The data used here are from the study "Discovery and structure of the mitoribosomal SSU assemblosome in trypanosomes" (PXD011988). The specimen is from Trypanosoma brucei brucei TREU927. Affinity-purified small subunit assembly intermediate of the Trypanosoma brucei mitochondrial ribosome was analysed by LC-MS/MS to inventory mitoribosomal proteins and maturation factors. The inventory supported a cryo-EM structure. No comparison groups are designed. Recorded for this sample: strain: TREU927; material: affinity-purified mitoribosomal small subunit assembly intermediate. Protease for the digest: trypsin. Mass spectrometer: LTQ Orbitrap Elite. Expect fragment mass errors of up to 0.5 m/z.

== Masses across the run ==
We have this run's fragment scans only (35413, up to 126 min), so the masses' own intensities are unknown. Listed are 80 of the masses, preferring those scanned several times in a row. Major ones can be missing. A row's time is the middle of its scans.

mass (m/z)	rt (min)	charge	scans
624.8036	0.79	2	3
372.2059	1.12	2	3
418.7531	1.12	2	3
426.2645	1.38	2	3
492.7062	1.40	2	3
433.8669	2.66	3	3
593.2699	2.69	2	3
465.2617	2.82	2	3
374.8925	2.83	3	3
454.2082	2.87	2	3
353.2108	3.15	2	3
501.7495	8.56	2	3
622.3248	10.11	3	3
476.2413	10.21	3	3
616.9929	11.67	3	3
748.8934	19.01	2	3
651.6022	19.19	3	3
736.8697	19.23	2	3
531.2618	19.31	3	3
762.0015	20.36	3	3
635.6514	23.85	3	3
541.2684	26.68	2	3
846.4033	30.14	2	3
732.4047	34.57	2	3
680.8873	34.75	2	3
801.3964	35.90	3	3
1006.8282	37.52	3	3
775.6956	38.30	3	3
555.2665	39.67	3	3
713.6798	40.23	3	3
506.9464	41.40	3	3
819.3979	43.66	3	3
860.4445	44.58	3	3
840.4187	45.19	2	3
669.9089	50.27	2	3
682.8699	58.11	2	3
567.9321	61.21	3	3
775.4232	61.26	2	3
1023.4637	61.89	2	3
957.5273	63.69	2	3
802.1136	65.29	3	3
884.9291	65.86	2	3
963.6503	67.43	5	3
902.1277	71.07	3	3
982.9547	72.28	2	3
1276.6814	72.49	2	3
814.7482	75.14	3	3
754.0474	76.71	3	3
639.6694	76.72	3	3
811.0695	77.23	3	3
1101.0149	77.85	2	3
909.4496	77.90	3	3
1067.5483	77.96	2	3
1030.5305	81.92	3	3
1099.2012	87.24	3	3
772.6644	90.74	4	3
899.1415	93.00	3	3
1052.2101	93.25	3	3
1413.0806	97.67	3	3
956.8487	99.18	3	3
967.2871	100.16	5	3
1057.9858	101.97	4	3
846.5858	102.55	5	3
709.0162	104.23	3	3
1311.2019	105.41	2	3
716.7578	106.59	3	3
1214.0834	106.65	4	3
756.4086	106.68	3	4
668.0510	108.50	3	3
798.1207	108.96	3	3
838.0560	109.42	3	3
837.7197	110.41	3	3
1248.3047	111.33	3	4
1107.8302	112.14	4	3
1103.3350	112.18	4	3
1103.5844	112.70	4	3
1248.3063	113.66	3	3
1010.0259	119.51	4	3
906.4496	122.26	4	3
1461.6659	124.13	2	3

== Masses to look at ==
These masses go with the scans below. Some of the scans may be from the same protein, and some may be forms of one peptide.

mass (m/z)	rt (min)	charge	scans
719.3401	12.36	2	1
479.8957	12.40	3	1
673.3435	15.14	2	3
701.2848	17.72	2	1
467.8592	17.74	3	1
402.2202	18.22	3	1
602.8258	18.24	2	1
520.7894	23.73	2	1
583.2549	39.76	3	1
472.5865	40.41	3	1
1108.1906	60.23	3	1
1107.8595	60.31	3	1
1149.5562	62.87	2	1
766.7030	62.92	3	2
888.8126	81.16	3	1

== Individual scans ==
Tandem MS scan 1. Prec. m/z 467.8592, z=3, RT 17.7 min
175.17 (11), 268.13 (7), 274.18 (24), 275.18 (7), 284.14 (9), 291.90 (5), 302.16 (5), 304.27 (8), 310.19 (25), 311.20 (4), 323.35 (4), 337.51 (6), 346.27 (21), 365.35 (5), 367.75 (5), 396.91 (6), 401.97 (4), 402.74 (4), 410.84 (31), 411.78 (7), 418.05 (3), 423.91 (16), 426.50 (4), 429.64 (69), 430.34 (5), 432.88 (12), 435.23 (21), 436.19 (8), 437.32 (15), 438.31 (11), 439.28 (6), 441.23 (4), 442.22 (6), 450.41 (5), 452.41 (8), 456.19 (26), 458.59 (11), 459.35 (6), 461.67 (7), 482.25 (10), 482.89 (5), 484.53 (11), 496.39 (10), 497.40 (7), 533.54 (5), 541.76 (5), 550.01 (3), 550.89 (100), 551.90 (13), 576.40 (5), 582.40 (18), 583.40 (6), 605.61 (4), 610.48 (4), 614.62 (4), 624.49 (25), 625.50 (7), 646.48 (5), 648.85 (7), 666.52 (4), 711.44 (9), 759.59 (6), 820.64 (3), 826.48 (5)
Top hit: DWHHDEFMER, probability 0.99
Protein: Uncharacterized protein (Tb08.28L1.320, Q57YY3)
Peak annotations: y1 175.17 | a2 274.18 | b2-H2O 284.14 | b2 302.16 | y2 304.27 | b5^2+ 346.27 | b6^2+ 410.84 | y9^3+ 429.64 | y3 435.23 | y3 iso1 436.19 | y7^2+ 482.25 | b7^2+ 484.53 | y8^2+ 550.89 | b4 576.40 | y4 582.40 | y4 iso1 583.40 | y5 711.44 | y6 826.48

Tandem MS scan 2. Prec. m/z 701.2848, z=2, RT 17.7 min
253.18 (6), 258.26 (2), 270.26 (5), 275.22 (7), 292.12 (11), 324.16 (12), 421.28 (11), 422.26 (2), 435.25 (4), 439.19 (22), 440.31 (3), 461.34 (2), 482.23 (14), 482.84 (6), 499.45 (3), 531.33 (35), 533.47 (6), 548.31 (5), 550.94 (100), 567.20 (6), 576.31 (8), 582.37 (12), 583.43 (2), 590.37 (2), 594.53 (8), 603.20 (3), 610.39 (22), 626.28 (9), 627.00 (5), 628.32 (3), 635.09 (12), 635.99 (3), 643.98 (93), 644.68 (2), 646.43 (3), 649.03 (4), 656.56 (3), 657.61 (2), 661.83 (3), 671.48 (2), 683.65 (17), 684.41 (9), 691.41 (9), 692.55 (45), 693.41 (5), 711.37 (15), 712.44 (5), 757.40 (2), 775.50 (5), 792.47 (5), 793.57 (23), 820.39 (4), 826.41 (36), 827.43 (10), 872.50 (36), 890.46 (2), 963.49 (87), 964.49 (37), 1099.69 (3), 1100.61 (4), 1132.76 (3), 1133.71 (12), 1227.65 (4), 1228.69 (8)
Same neutral mass as scan 1, in a different charge state and at about the same time. Shared peaks include that scan's b4, y3, y4, y5, y6, y7^2+ and y8^2+.
Top hit: DWHHDEFMER, probability 0.99
Protein: Uncharacterized protein (Tb08.28L1.320, Q57YY3)
Peak annotations: b3-H2O 421.28 | y3 435.25 | b3 439.19 | b3 iso1 440.31 | y7^2+ 482.23 | a4 548.31 | y8^2+ 550.94 | b4 576.31 | y4 582.37 | y4 iso1 583.43 | y9^2+ 643.98 | b5 691.41 | prec-H2O^2+ 692.55 | y5 711.37 | y5 iso1 712.44 | a6 792.47 | b6 820.39 | y6 826.41 | y6 iso1 827.43 | y7 963.49 | y7 iso1 964.49 | y8 1100.61 | b9 1227.65

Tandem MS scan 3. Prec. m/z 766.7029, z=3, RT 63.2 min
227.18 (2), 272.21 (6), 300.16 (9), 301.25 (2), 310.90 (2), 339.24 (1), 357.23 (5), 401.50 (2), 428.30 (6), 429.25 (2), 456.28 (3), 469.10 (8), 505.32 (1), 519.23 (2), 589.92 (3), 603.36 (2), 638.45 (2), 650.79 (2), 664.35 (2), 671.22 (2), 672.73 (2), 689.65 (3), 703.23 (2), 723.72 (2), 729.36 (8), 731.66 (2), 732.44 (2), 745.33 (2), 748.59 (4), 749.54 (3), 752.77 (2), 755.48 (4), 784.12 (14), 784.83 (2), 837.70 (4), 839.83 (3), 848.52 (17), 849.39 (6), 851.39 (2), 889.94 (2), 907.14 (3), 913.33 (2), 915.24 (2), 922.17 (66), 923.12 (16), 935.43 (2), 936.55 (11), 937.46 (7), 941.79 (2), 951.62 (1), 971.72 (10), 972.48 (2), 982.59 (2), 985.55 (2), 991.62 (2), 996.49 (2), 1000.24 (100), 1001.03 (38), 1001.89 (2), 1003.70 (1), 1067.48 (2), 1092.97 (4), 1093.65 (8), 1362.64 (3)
Top hit: LWGVFEGSEDNKPPAWFYR, probability 0.99
Protein: Uncharacterized protein (Tb08.28L1.320, Q57YY3)
Peak annotations: a2 272.21 | b2 300.16 | b3 357.23 | a4 428.30 | b4 456.28 | y7^2+ or y11-H2O^3+ 469.10 | y9^2+ 589.92 | b5 603.36 | y12^2+ 755.48 | y13^2+ 784.12 | y14^2+ or a8 848.52 | y15^2+ 922.17 | y7 936.55 | y7 iso1 937.46 | y16^2+ 971.72 | y17^2+ 1000.24 | y18^2+ 1092.97 | b12 1362.64

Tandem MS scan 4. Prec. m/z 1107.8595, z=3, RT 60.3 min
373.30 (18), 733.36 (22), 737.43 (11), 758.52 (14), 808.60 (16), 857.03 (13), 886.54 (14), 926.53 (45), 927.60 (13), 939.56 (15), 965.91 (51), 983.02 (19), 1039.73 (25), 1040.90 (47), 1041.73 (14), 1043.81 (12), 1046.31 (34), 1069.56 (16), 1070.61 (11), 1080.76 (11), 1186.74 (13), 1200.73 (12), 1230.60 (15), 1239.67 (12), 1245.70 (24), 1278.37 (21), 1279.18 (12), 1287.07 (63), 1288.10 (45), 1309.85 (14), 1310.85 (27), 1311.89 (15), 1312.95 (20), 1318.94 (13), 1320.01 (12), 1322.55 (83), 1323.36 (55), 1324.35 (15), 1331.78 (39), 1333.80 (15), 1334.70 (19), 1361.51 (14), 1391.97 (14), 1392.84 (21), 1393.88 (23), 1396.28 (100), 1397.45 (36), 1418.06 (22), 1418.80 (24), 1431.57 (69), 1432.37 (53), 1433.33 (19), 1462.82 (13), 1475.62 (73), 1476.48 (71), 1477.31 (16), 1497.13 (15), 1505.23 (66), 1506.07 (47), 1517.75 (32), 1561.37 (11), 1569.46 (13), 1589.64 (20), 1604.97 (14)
Top hit: NAQFAFAPIREFPNQQEFFLGEHDDPEK, probability 0.90
Protein: Uncharacterized protein (Tb08.28L1.320, Q57YY3)
Peak annotations: y3 373.30 | b7-NH3 733.36 | y8 926.53 | y8 iso1 927.60 | y16^2+ 965.91 | y26^3+ 1046.31 | y10 1186.74 | b11 1245.70 | y21^2+ 1287.07 | y22^2+ 1322.55 | y11 1333.80 | b12 1392.84 | b24^2+ 1418.06 | y24^2+ 1431.57 | y12 1462.82 | b25^2+ 1475.62

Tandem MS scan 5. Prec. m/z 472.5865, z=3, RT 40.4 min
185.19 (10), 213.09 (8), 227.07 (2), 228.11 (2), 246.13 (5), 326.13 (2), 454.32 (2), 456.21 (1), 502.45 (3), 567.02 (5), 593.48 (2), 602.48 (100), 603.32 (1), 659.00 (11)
Top hit: VLAEFASMAALHR, probability 0.90
Protein: Uncharacterized protein (Tb08.28L1.320, Q57YY3)
Peak annotations: a2 185.19 | y9^2+ 502.45 | y10^2+ 567.02 | y11^2+ 602.48 | y12^2+ 659.00

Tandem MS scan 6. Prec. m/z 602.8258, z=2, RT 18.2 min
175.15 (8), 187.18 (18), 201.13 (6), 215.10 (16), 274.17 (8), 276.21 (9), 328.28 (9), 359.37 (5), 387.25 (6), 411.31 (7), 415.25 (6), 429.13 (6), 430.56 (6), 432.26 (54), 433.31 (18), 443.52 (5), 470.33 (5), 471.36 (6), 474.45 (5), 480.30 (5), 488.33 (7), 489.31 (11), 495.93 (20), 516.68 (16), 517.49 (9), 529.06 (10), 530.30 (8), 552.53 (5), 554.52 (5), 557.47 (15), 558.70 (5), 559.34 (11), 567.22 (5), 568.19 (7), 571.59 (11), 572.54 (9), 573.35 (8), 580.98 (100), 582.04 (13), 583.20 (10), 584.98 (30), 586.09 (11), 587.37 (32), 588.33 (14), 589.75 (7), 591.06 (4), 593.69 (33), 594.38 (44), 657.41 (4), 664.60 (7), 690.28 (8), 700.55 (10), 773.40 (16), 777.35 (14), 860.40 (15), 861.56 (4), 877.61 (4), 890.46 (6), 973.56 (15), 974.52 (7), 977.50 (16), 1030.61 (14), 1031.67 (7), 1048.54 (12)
Top hit: TLLC[Carbamidomethyl]LGDTRR, probability 0.99
Protein: Uncharacterized protein (Tb08.28L1.320, Q57YY3)
Peak annotations: y1 175.15 | a2 187.18 | b2 215.10 | b3 328.28 | y6^2+ 359.37 | y3-NH3 415.25 | y3 432.26 | y3 iso1 433.31 | b4-H2O 470.33 | b4 488.33 | y8^2+ 495.93 | y9^2+ 552.53 | y5-NH3 587.37 | y5-NH3 iso1 588.33 | prec-H2O^2+ 593.69 | b7 773.40 | y7-NH3 860.40 | y7-NH3 iso1 861.56 | y7 877.61 | y8-NH3 973.56 | y8-NH3 iso1 974.52 | b9 1030.61 | b9 iso1 1031.67

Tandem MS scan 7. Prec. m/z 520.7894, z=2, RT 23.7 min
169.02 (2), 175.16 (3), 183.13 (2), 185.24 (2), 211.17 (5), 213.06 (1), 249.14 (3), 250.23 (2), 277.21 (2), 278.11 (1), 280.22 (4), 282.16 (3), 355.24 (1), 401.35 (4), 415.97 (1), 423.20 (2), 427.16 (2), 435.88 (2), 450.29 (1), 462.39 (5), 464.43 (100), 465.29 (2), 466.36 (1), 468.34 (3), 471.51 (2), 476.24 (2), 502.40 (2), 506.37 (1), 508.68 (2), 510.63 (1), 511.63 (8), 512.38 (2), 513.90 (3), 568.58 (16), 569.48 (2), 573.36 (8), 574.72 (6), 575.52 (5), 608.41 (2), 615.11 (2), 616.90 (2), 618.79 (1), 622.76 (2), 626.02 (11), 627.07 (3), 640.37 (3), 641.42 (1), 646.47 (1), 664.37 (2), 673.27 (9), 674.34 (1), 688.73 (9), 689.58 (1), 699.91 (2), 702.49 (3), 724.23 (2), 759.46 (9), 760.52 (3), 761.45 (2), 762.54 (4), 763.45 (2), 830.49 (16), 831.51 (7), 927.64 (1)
Top hit: LPAGEGDILR, probability 0.99
Protein: Uncharacterized protein (Tb08.28L1.320, Q57YY3)
Peak annotations: y1 175.16 | a2 183.13 | b2 211.17 | b3 282.16 | y3 401.35 | y9^2+ 464.43 | b5 468.34 | prec-H2O^2+ 511.63 | y5 573.36 | b7 640.37 | b7 iso1 641.42 | y6 702.49 | y7 759.46 | y7 iso1 760.52 | y8 830.49 | y8 iso1 831.51

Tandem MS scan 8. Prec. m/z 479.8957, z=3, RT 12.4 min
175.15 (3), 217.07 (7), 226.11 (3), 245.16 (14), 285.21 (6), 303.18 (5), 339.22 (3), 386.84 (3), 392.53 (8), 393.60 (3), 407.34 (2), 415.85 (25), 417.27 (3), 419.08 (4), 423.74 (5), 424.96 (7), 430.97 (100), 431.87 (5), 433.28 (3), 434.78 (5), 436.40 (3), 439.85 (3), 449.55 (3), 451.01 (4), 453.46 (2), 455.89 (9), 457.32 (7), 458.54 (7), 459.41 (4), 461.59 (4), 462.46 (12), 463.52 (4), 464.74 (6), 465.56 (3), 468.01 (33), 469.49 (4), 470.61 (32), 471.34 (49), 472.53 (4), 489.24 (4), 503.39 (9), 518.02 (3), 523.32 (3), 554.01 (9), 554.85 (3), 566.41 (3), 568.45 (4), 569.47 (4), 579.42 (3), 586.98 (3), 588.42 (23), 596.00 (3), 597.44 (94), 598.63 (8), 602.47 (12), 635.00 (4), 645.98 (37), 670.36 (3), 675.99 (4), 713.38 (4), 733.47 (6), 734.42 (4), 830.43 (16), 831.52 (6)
Top hit: FPSTATYTHEQR, probability 0.99
Protein: Uncharacterized protein (Tb08.28L1.320, Q57YY3)
Peak annotations: y1 175.15 | b2 245.16 | y6^2+ 417.27 | y11^3+ 430.97 | b4 433.28 | y7^2+ 468.01 | y8^2+ 503.39 | y9^2+ 554.01 | y10-H2O^2+ 588.42 | y10^2+ 597.44 | y11^2+ 645.98 | y5 670.36

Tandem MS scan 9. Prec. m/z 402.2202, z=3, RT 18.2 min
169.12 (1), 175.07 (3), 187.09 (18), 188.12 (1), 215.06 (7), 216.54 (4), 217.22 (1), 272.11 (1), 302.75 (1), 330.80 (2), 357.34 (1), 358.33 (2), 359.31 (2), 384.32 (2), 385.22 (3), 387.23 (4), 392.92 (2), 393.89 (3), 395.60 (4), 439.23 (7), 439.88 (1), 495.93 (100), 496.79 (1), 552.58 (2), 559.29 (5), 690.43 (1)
The same neutral mass as scan 6, in a different charge state and at about the same time. The peaks in common include that scan's b2, y1, y6^2+, y8^2+ and y9^2+.
Top hit: TLLC[Carbamidomethyl]LGDTRR, probability 0.99
Protein: Uncharacterized protein (Tb08.28L1.320, Q57YY3)
Peak annotations: y1 175.07 | a2 187.09 | b2 215.06 | y3^2+ 216.54 | y6^2+ 359.31 | b7^2+ 387.23 | y7^2+ 439.23 | y8^2+ 495.93 | y9^2+ 552.58

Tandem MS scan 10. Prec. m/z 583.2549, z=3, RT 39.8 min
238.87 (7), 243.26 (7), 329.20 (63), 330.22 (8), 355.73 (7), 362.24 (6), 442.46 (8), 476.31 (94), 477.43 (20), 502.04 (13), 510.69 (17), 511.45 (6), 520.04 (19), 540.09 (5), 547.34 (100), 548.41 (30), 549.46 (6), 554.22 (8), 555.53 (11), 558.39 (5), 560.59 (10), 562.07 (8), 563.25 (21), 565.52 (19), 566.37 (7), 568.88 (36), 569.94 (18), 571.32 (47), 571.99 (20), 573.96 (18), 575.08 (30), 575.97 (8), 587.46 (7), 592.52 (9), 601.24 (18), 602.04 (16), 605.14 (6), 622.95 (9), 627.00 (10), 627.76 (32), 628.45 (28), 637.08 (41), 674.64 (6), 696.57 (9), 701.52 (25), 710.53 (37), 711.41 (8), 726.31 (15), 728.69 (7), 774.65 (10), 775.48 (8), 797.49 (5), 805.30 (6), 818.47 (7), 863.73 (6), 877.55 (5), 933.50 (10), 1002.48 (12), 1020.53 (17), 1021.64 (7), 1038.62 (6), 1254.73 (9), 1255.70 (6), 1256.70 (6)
Top hit: EYVHFC[Carbamidomethyl]DSYAFPGR, probability 0.90
Protein: Uncharacterized protein (Tb08.28L1.320, Q57YY3)
Peak annotations: y4^2+ 238.87 | y3 329.20 | y6^2+ 355.73 | y4 476.31 | y4 iso1 477.43 | b8-H2O^2+ 510.69 | b8^2+ 520.04 | y5 547.34 | y5 iso1 548.41 | b9-H2O^2+ 592.52 | b9^2+ 601.24 | b10-H2O^2+ 627.76 | b10^2+ 637.08 | b11-H2O^2+ 701.52 | y6 or b11^2+ 710.53 | y12^2+ 728.69 | y7 797.49 | b6-H2O 818.47 | b8 1038.62

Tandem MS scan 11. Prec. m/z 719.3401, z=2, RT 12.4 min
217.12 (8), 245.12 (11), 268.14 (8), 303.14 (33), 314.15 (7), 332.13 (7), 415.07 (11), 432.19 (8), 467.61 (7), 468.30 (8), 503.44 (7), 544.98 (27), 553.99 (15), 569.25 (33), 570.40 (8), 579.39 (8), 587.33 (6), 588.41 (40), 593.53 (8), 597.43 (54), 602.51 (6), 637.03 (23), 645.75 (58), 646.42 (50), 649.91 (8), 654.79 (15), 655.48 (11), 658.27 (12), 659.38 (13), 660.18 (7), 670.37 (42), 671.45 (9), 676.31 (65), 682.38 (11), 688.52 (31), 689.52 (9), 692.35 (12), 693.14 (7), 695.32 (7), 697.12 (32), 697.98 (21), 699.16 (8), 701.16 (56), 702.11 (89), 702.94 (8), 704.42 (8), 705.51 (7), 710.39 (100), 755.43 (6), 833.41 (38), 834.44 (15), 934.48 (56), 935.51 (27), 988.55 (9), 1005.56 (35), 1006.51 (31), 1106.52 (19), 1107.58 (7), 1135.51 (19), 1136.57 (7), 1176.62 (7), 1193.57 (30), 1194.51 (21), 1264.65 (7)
The same neutral mass as scan 8, at another charge and at about the same time. The peaks in common include scan 8's b2, y5, y7^2+, y8^2+, y9^2+, y10^2+ and y11^2+.
Top hit: FPSTATYTHEQR, probability 0.99
Protein: Uncharacterized protein (Tb08.28L1.320, Q57YY3)
Peak annotations: a2 217.12 | b2 245.12 | y2 303.14 | b3-H2O 314.15 | b3 332.13 | b4-H2O or y3-NH3 415.07 | y3 432.19 | y7^2+ 467.61 | y8^2+ 503.44 | y9-H2O^2+ 544.98 | y9^2+ 553.99 | y4 569.25 | y4 iso1 570.40 | b6-H2O 587.33 | y10^2+ 597.43 | y11-H2O^2+ 637.03 | y11^2+ 645.75 | y5 670.37 | y5 iso1 671.45 | prec-H2O^2+ 710.39 | y6 833.41 | y6 iso1 834.44 | y7 934.48 | y7 iso1 935.51 | b9-H2O or y8-NH3 988.55 | y8 1005.56 | y9 1106.52 | b10 1135.51 | b10 iso1 1136.57 | y10-NH3 1176.62 | y10 1193.57 | y10 iso1 1194.51

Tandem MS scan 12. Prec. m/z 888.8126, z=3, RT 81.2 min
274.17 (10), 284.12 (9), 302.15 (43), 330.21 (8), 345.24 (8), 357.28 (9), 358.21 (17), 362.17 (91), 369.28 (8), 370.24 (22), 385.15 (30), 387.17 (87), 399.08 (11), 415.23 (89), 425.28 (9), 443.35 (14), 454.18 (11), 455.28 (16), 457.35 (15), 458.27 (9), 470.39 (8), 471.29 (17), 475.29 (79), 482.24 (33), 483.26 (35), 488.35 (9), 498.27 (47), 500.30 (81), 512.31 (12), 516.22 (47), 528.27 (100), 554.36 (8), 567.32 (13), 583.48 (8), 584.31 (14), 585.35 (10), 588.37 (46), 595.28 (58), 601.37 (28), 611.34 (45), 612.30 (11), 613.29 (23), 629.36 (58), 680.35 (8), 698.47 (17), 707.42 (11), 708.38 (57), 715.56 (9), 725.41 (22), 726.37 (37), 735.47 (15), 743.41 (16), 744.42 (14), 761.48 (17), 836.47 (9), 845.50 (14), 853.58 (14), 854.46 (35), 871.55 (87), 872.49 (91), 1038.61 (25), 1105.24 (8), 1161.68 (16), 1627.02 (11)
Top hit: QQQPVVYIQLSNDIPPAMWLPVK, probability 0.40
Protein: Uncharacterized protein (Tb08.28L1.320, Q57YY3), if the peptide is right
Peak annotations: a3 357.28 | b3 385.15 | y6^2+ 387.17 | a4 454.18 | y8^2+ 471.29 | b4 482.24 | b6 680.35 | y13-H2O^2+ 725.41 | b15-H2O^2+ 853.58 | y9 1038.61 | b19^2+ 1105.24 | b20^2+ 1161.68 | b14 1627.02

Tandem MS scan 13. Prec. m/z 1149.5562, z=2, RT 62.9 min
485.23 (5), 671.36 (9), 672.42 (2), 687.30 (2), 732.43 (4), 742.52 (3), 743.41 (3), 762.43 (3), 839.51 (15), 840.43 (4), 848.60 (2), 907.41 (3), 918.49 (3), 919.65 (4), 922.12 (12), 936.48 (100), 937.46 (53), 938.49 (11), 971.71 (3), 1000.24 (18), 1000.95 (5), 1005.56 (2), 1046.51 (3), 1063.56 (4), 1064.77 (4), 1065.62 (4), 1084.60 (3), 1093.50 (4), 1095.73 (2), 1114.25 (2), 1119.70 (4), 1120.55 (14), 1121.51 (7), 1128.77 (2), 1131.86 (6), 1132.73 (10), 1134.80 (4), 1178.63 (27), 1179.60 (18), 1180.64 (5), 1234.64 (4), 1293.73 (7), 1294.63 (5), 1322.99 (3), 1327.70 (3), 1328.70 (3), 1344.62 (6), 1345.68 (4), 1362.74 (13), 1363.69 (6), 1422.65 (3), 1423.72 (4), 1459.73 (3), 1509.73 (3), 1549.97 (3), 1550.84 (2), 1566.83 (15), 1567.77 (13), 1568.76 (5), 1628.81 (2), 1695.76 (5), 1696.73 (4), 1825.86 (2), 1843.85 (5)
The same neutral mass as scan 3, in a different charge state and at about the same time. Shared peaks include that scan's b12, y7, y15^2+ and y17^2+.
Top hit: LWGVFEGSEDNKPPAWFYR, probability 0.99
Protein: Uncharacterized protein (Tb08.28L1.320, Q57YY3)
Peak annotations: y3 485.23 | y4 671.36 | y4 iso1 672.42 | b6 732.43 | y5 742.52 | y6 839.51 | y6 iso1 840.43 | y7-H2O 918.49 | y15^2+ 922.12 | y7 936.48 | y7 iso1 937.46 | y17^2+ 1000.24 | b9 1005.56 | y8-H2O 1046.51 | b10 1120.55 | b10 iso1 1121.51 | y9 1178.63 | y9 iso1 1179.60 | b11 1234.64 | y10 1293.73 | y10 iso1 1294.63 | b12-H2O 1344.62 | b12 1362.74 | b12 iso1 1363.69 | y11 1422.65 | b13 1459.73 | y12 1509.73 | y13 1566.83 | y13 iso1 1567.77 | y14 1695.76 | y14 iso1 1696.73 | y15-NH3 1825.86

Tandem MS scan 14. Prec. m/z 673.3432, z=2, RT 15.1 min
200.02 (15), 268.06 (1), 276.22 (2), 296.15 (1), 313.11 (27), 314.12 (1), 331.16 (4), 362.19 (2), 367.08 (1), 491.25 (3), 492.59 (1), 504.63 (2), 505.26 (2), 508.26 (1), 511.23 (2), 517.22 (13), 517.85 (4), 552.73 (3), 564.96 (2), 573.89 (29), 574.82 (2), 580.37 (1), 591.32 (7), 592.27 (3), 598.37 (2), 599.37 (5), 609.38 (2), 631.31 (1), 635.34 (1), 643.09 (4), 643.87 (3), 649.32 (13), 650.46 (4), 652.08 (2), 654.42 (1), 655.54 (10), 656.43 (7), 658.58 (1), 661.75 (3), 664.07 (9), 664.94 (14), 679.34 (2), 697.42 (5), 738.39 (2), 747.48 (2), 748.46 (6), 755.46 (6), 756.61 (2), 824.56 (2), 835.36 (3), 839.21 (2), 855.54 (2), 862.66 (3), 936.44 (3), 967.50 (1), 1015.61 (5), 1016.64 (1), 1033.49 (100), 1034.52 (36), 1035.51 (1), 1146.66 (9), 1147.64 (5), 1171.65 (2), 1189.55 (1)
Top hit: AQIPTSVGTC[Carbamidomethyl]PSK, probability 0.99
Protein: Uncharacterized protein (Tb08.28L1.320, Q57YY3)
Peak annotations: b2 200.02 | b3 313.11 | y3 331.16 | y4 491.25 | y10^2+ 517.22 | y11^2+ 573.89 | y6 649.32 | y6 iso1 650.46 | prec-H2O^2+ 664.07 | b7 697.42 | y7 748.46 | y8 835.36 | y9 936.44 | y10 1033.49 | y10 iso1 1034.52 | y11 1146.66 | y11 iso1 1147.64

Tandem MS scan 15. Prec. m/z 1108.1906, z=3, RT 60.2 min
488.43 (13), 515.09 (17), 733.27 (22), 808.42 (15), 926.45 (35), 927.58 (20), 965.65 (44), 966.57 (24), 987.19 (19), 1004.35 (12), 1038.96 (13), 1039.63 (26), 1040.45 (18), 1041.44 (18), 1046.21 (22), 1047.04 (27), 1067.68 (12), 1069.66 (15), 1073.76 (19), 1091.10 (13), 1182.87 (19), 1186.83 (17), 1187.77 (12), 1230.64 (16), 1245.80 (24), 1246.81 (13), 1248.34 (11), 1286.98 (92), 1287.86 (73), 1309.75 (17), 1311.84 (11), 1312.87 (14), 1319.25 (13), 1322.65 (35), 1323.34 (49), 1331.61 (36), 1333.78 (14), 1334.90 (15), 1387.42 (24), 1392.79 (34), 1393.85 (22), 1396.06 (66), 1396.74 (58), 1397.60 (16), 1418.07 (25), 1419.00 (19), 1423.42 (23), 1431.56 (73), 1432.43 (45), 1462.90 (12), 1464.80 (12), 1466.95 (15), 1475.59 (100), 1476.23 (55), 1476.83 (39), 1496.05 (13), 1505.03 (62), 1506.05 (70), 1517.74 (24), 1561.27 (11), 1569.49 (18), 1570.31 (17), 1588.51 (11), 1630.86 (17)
Top hit: NAQFAFAPIREFPN[Deamidated]QQEFFLGEHDDPEK, probability 0.45 or NAQFAFAPIREFPNQQ[Deamidated]EFFLGEHDDPEK, probability 0.20 or NAQFAFAPIREFPNQ[Deamidated]QEFFLGEHDDPEK, probability 0.20
Protein: Uncharacterized protein (Tb08.28L1.320, Q57YY3), if the peptide is right
Peak annotations for the leading candidate: y4 488.43 | y8 926.45 | y8 iso1 927.58 | y9 or y17^2+ 1039.63 | y10 1186.83 | y10 iso1 1187.77 | b11 1245.80 | b11 iso1 1246.81 | y21^2+ 1286.98 | y22^2+ 1322.65 | y11 1333.78 | y23-H2O^2+ 1387.42 | b12 1392.79 | b12 iso1 1393.85 | y23^2+ 1396.06 | y24^2+ 1431.56 | y12 1462.90 | b25-H2O^2+ 1466.95 | b25^2+ 1475.59 | y25^2+ 1505.03 | y26^2+ 1569.49

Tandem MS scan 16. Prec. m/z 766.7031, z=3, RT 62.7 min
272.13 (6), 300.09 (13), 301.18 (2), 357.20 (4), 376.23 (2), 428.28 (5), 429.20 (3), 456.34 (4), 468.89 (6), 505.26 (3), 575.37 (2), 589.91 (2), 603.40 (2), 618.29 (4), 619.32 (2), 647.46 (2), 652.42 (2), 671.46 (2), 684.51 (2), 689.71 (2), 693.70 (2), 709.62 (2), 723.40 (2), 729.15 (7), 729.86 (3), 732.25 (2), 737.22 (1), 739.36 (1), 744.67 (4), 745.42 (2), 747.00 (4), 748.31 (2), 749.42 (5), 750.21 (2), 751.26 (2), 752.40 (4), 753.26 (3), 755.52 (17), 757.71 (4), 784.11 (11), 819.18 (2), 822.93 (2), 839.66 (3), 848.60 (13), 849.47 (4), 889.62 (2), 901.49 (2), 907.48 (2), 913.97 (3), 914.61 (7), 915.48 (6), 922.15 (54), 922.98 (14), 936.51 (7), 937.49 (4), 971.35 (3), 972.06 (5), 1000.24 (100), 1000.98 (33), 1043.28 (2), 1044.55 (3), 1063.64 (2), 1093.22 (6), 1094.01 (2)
The same precursor as scan 3 and at about the same time. Recurring here: scan 3's b4, b5, y7, y12^2+, y13^2+, y15^2+, y17^2+ and y18^2+.
Top hit: LWGVFEGSEDNKPPAWFYR, probability 0.99
Protein: Uncharacterized protein (Tb08.28L1.320, Q57YY3)
Peak annotations: a2 272.13 | b2 300.09 | b3 357.20 | b4 456.34 | b5 603.40 | b6 732.25 | y12^2+ 755.52 | y13^2+ 784.11 | y14^2+ 848.60 | y15^2+ 922.15 | y7 936.51 | y7 iso1 937.49 | y17^2+ 1000.24 | y18^2+ 1093.22

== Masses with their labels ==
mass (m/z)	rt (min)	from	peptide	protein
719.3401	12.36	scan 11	FPSTATYTHEQR	Tb08.28L1.320
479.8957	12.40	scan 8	FPSTATYTHEQR	Tb08.28L1.320
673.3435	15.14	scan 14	AQIPTSVGTC[Carbamidomethyl]PSK	Tb08.28L1.320
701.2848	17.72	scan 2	DWHHDEFMER	Tb08.28L1.320
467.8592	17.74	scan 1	DWHHDEFMER	Tb08.28L1.320
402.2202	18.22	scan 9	TLLC[Carbamidomethyl]LGDTRR	Tb08.28L1.320
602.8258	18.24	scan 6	TLLC[Carbamidomethyl]LGDTRR	Tb08.28L1.320
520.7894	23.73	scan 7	LPAGEGDILR	Tb08.28L1.320
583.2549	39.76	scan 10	EYVHFC[Carbamidomethyl]DSYAFPGR	Tb08.28L1.320
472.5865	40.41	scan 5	VLAEFASMAALHR	Tb08.28L1.320
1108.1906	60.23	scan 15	NAQFAFAPIREFPN[Deamidated]QQEFFLGEHDDPEK (only a guess)	Tb08.28L1.320, if the peptide is right
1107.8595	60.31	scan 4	NAQFAFAPIREFPNQQEFFLGEHDDPEK	Tb08.28L1.320
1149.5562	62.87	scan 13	LWGVFEGSEDNKPPAWFYR	Tb08.28L1.320
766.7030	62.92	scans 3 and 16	LWGVFEGSEDNKPPAWFYR	Tb08.28L1.320
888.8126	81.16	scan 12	QQQPVVYIQLSNDIPPAMWLPVK (only a guess)	Tb08.28L1.320, if the peptide is right

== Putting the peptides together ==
- Scans 1, 2, 3, 4, 5, 6, 7, 8, 9, 10, 11, 13, 14 and 16: 9 peptides of Uncharacterized protein (Tb08.28L1.320, Q57YY3). These scans cover residues 123-141, 222-270, 308-330, 343-352 and 360-387 of its 691 residues. Scans 12 and 15 may belong here too.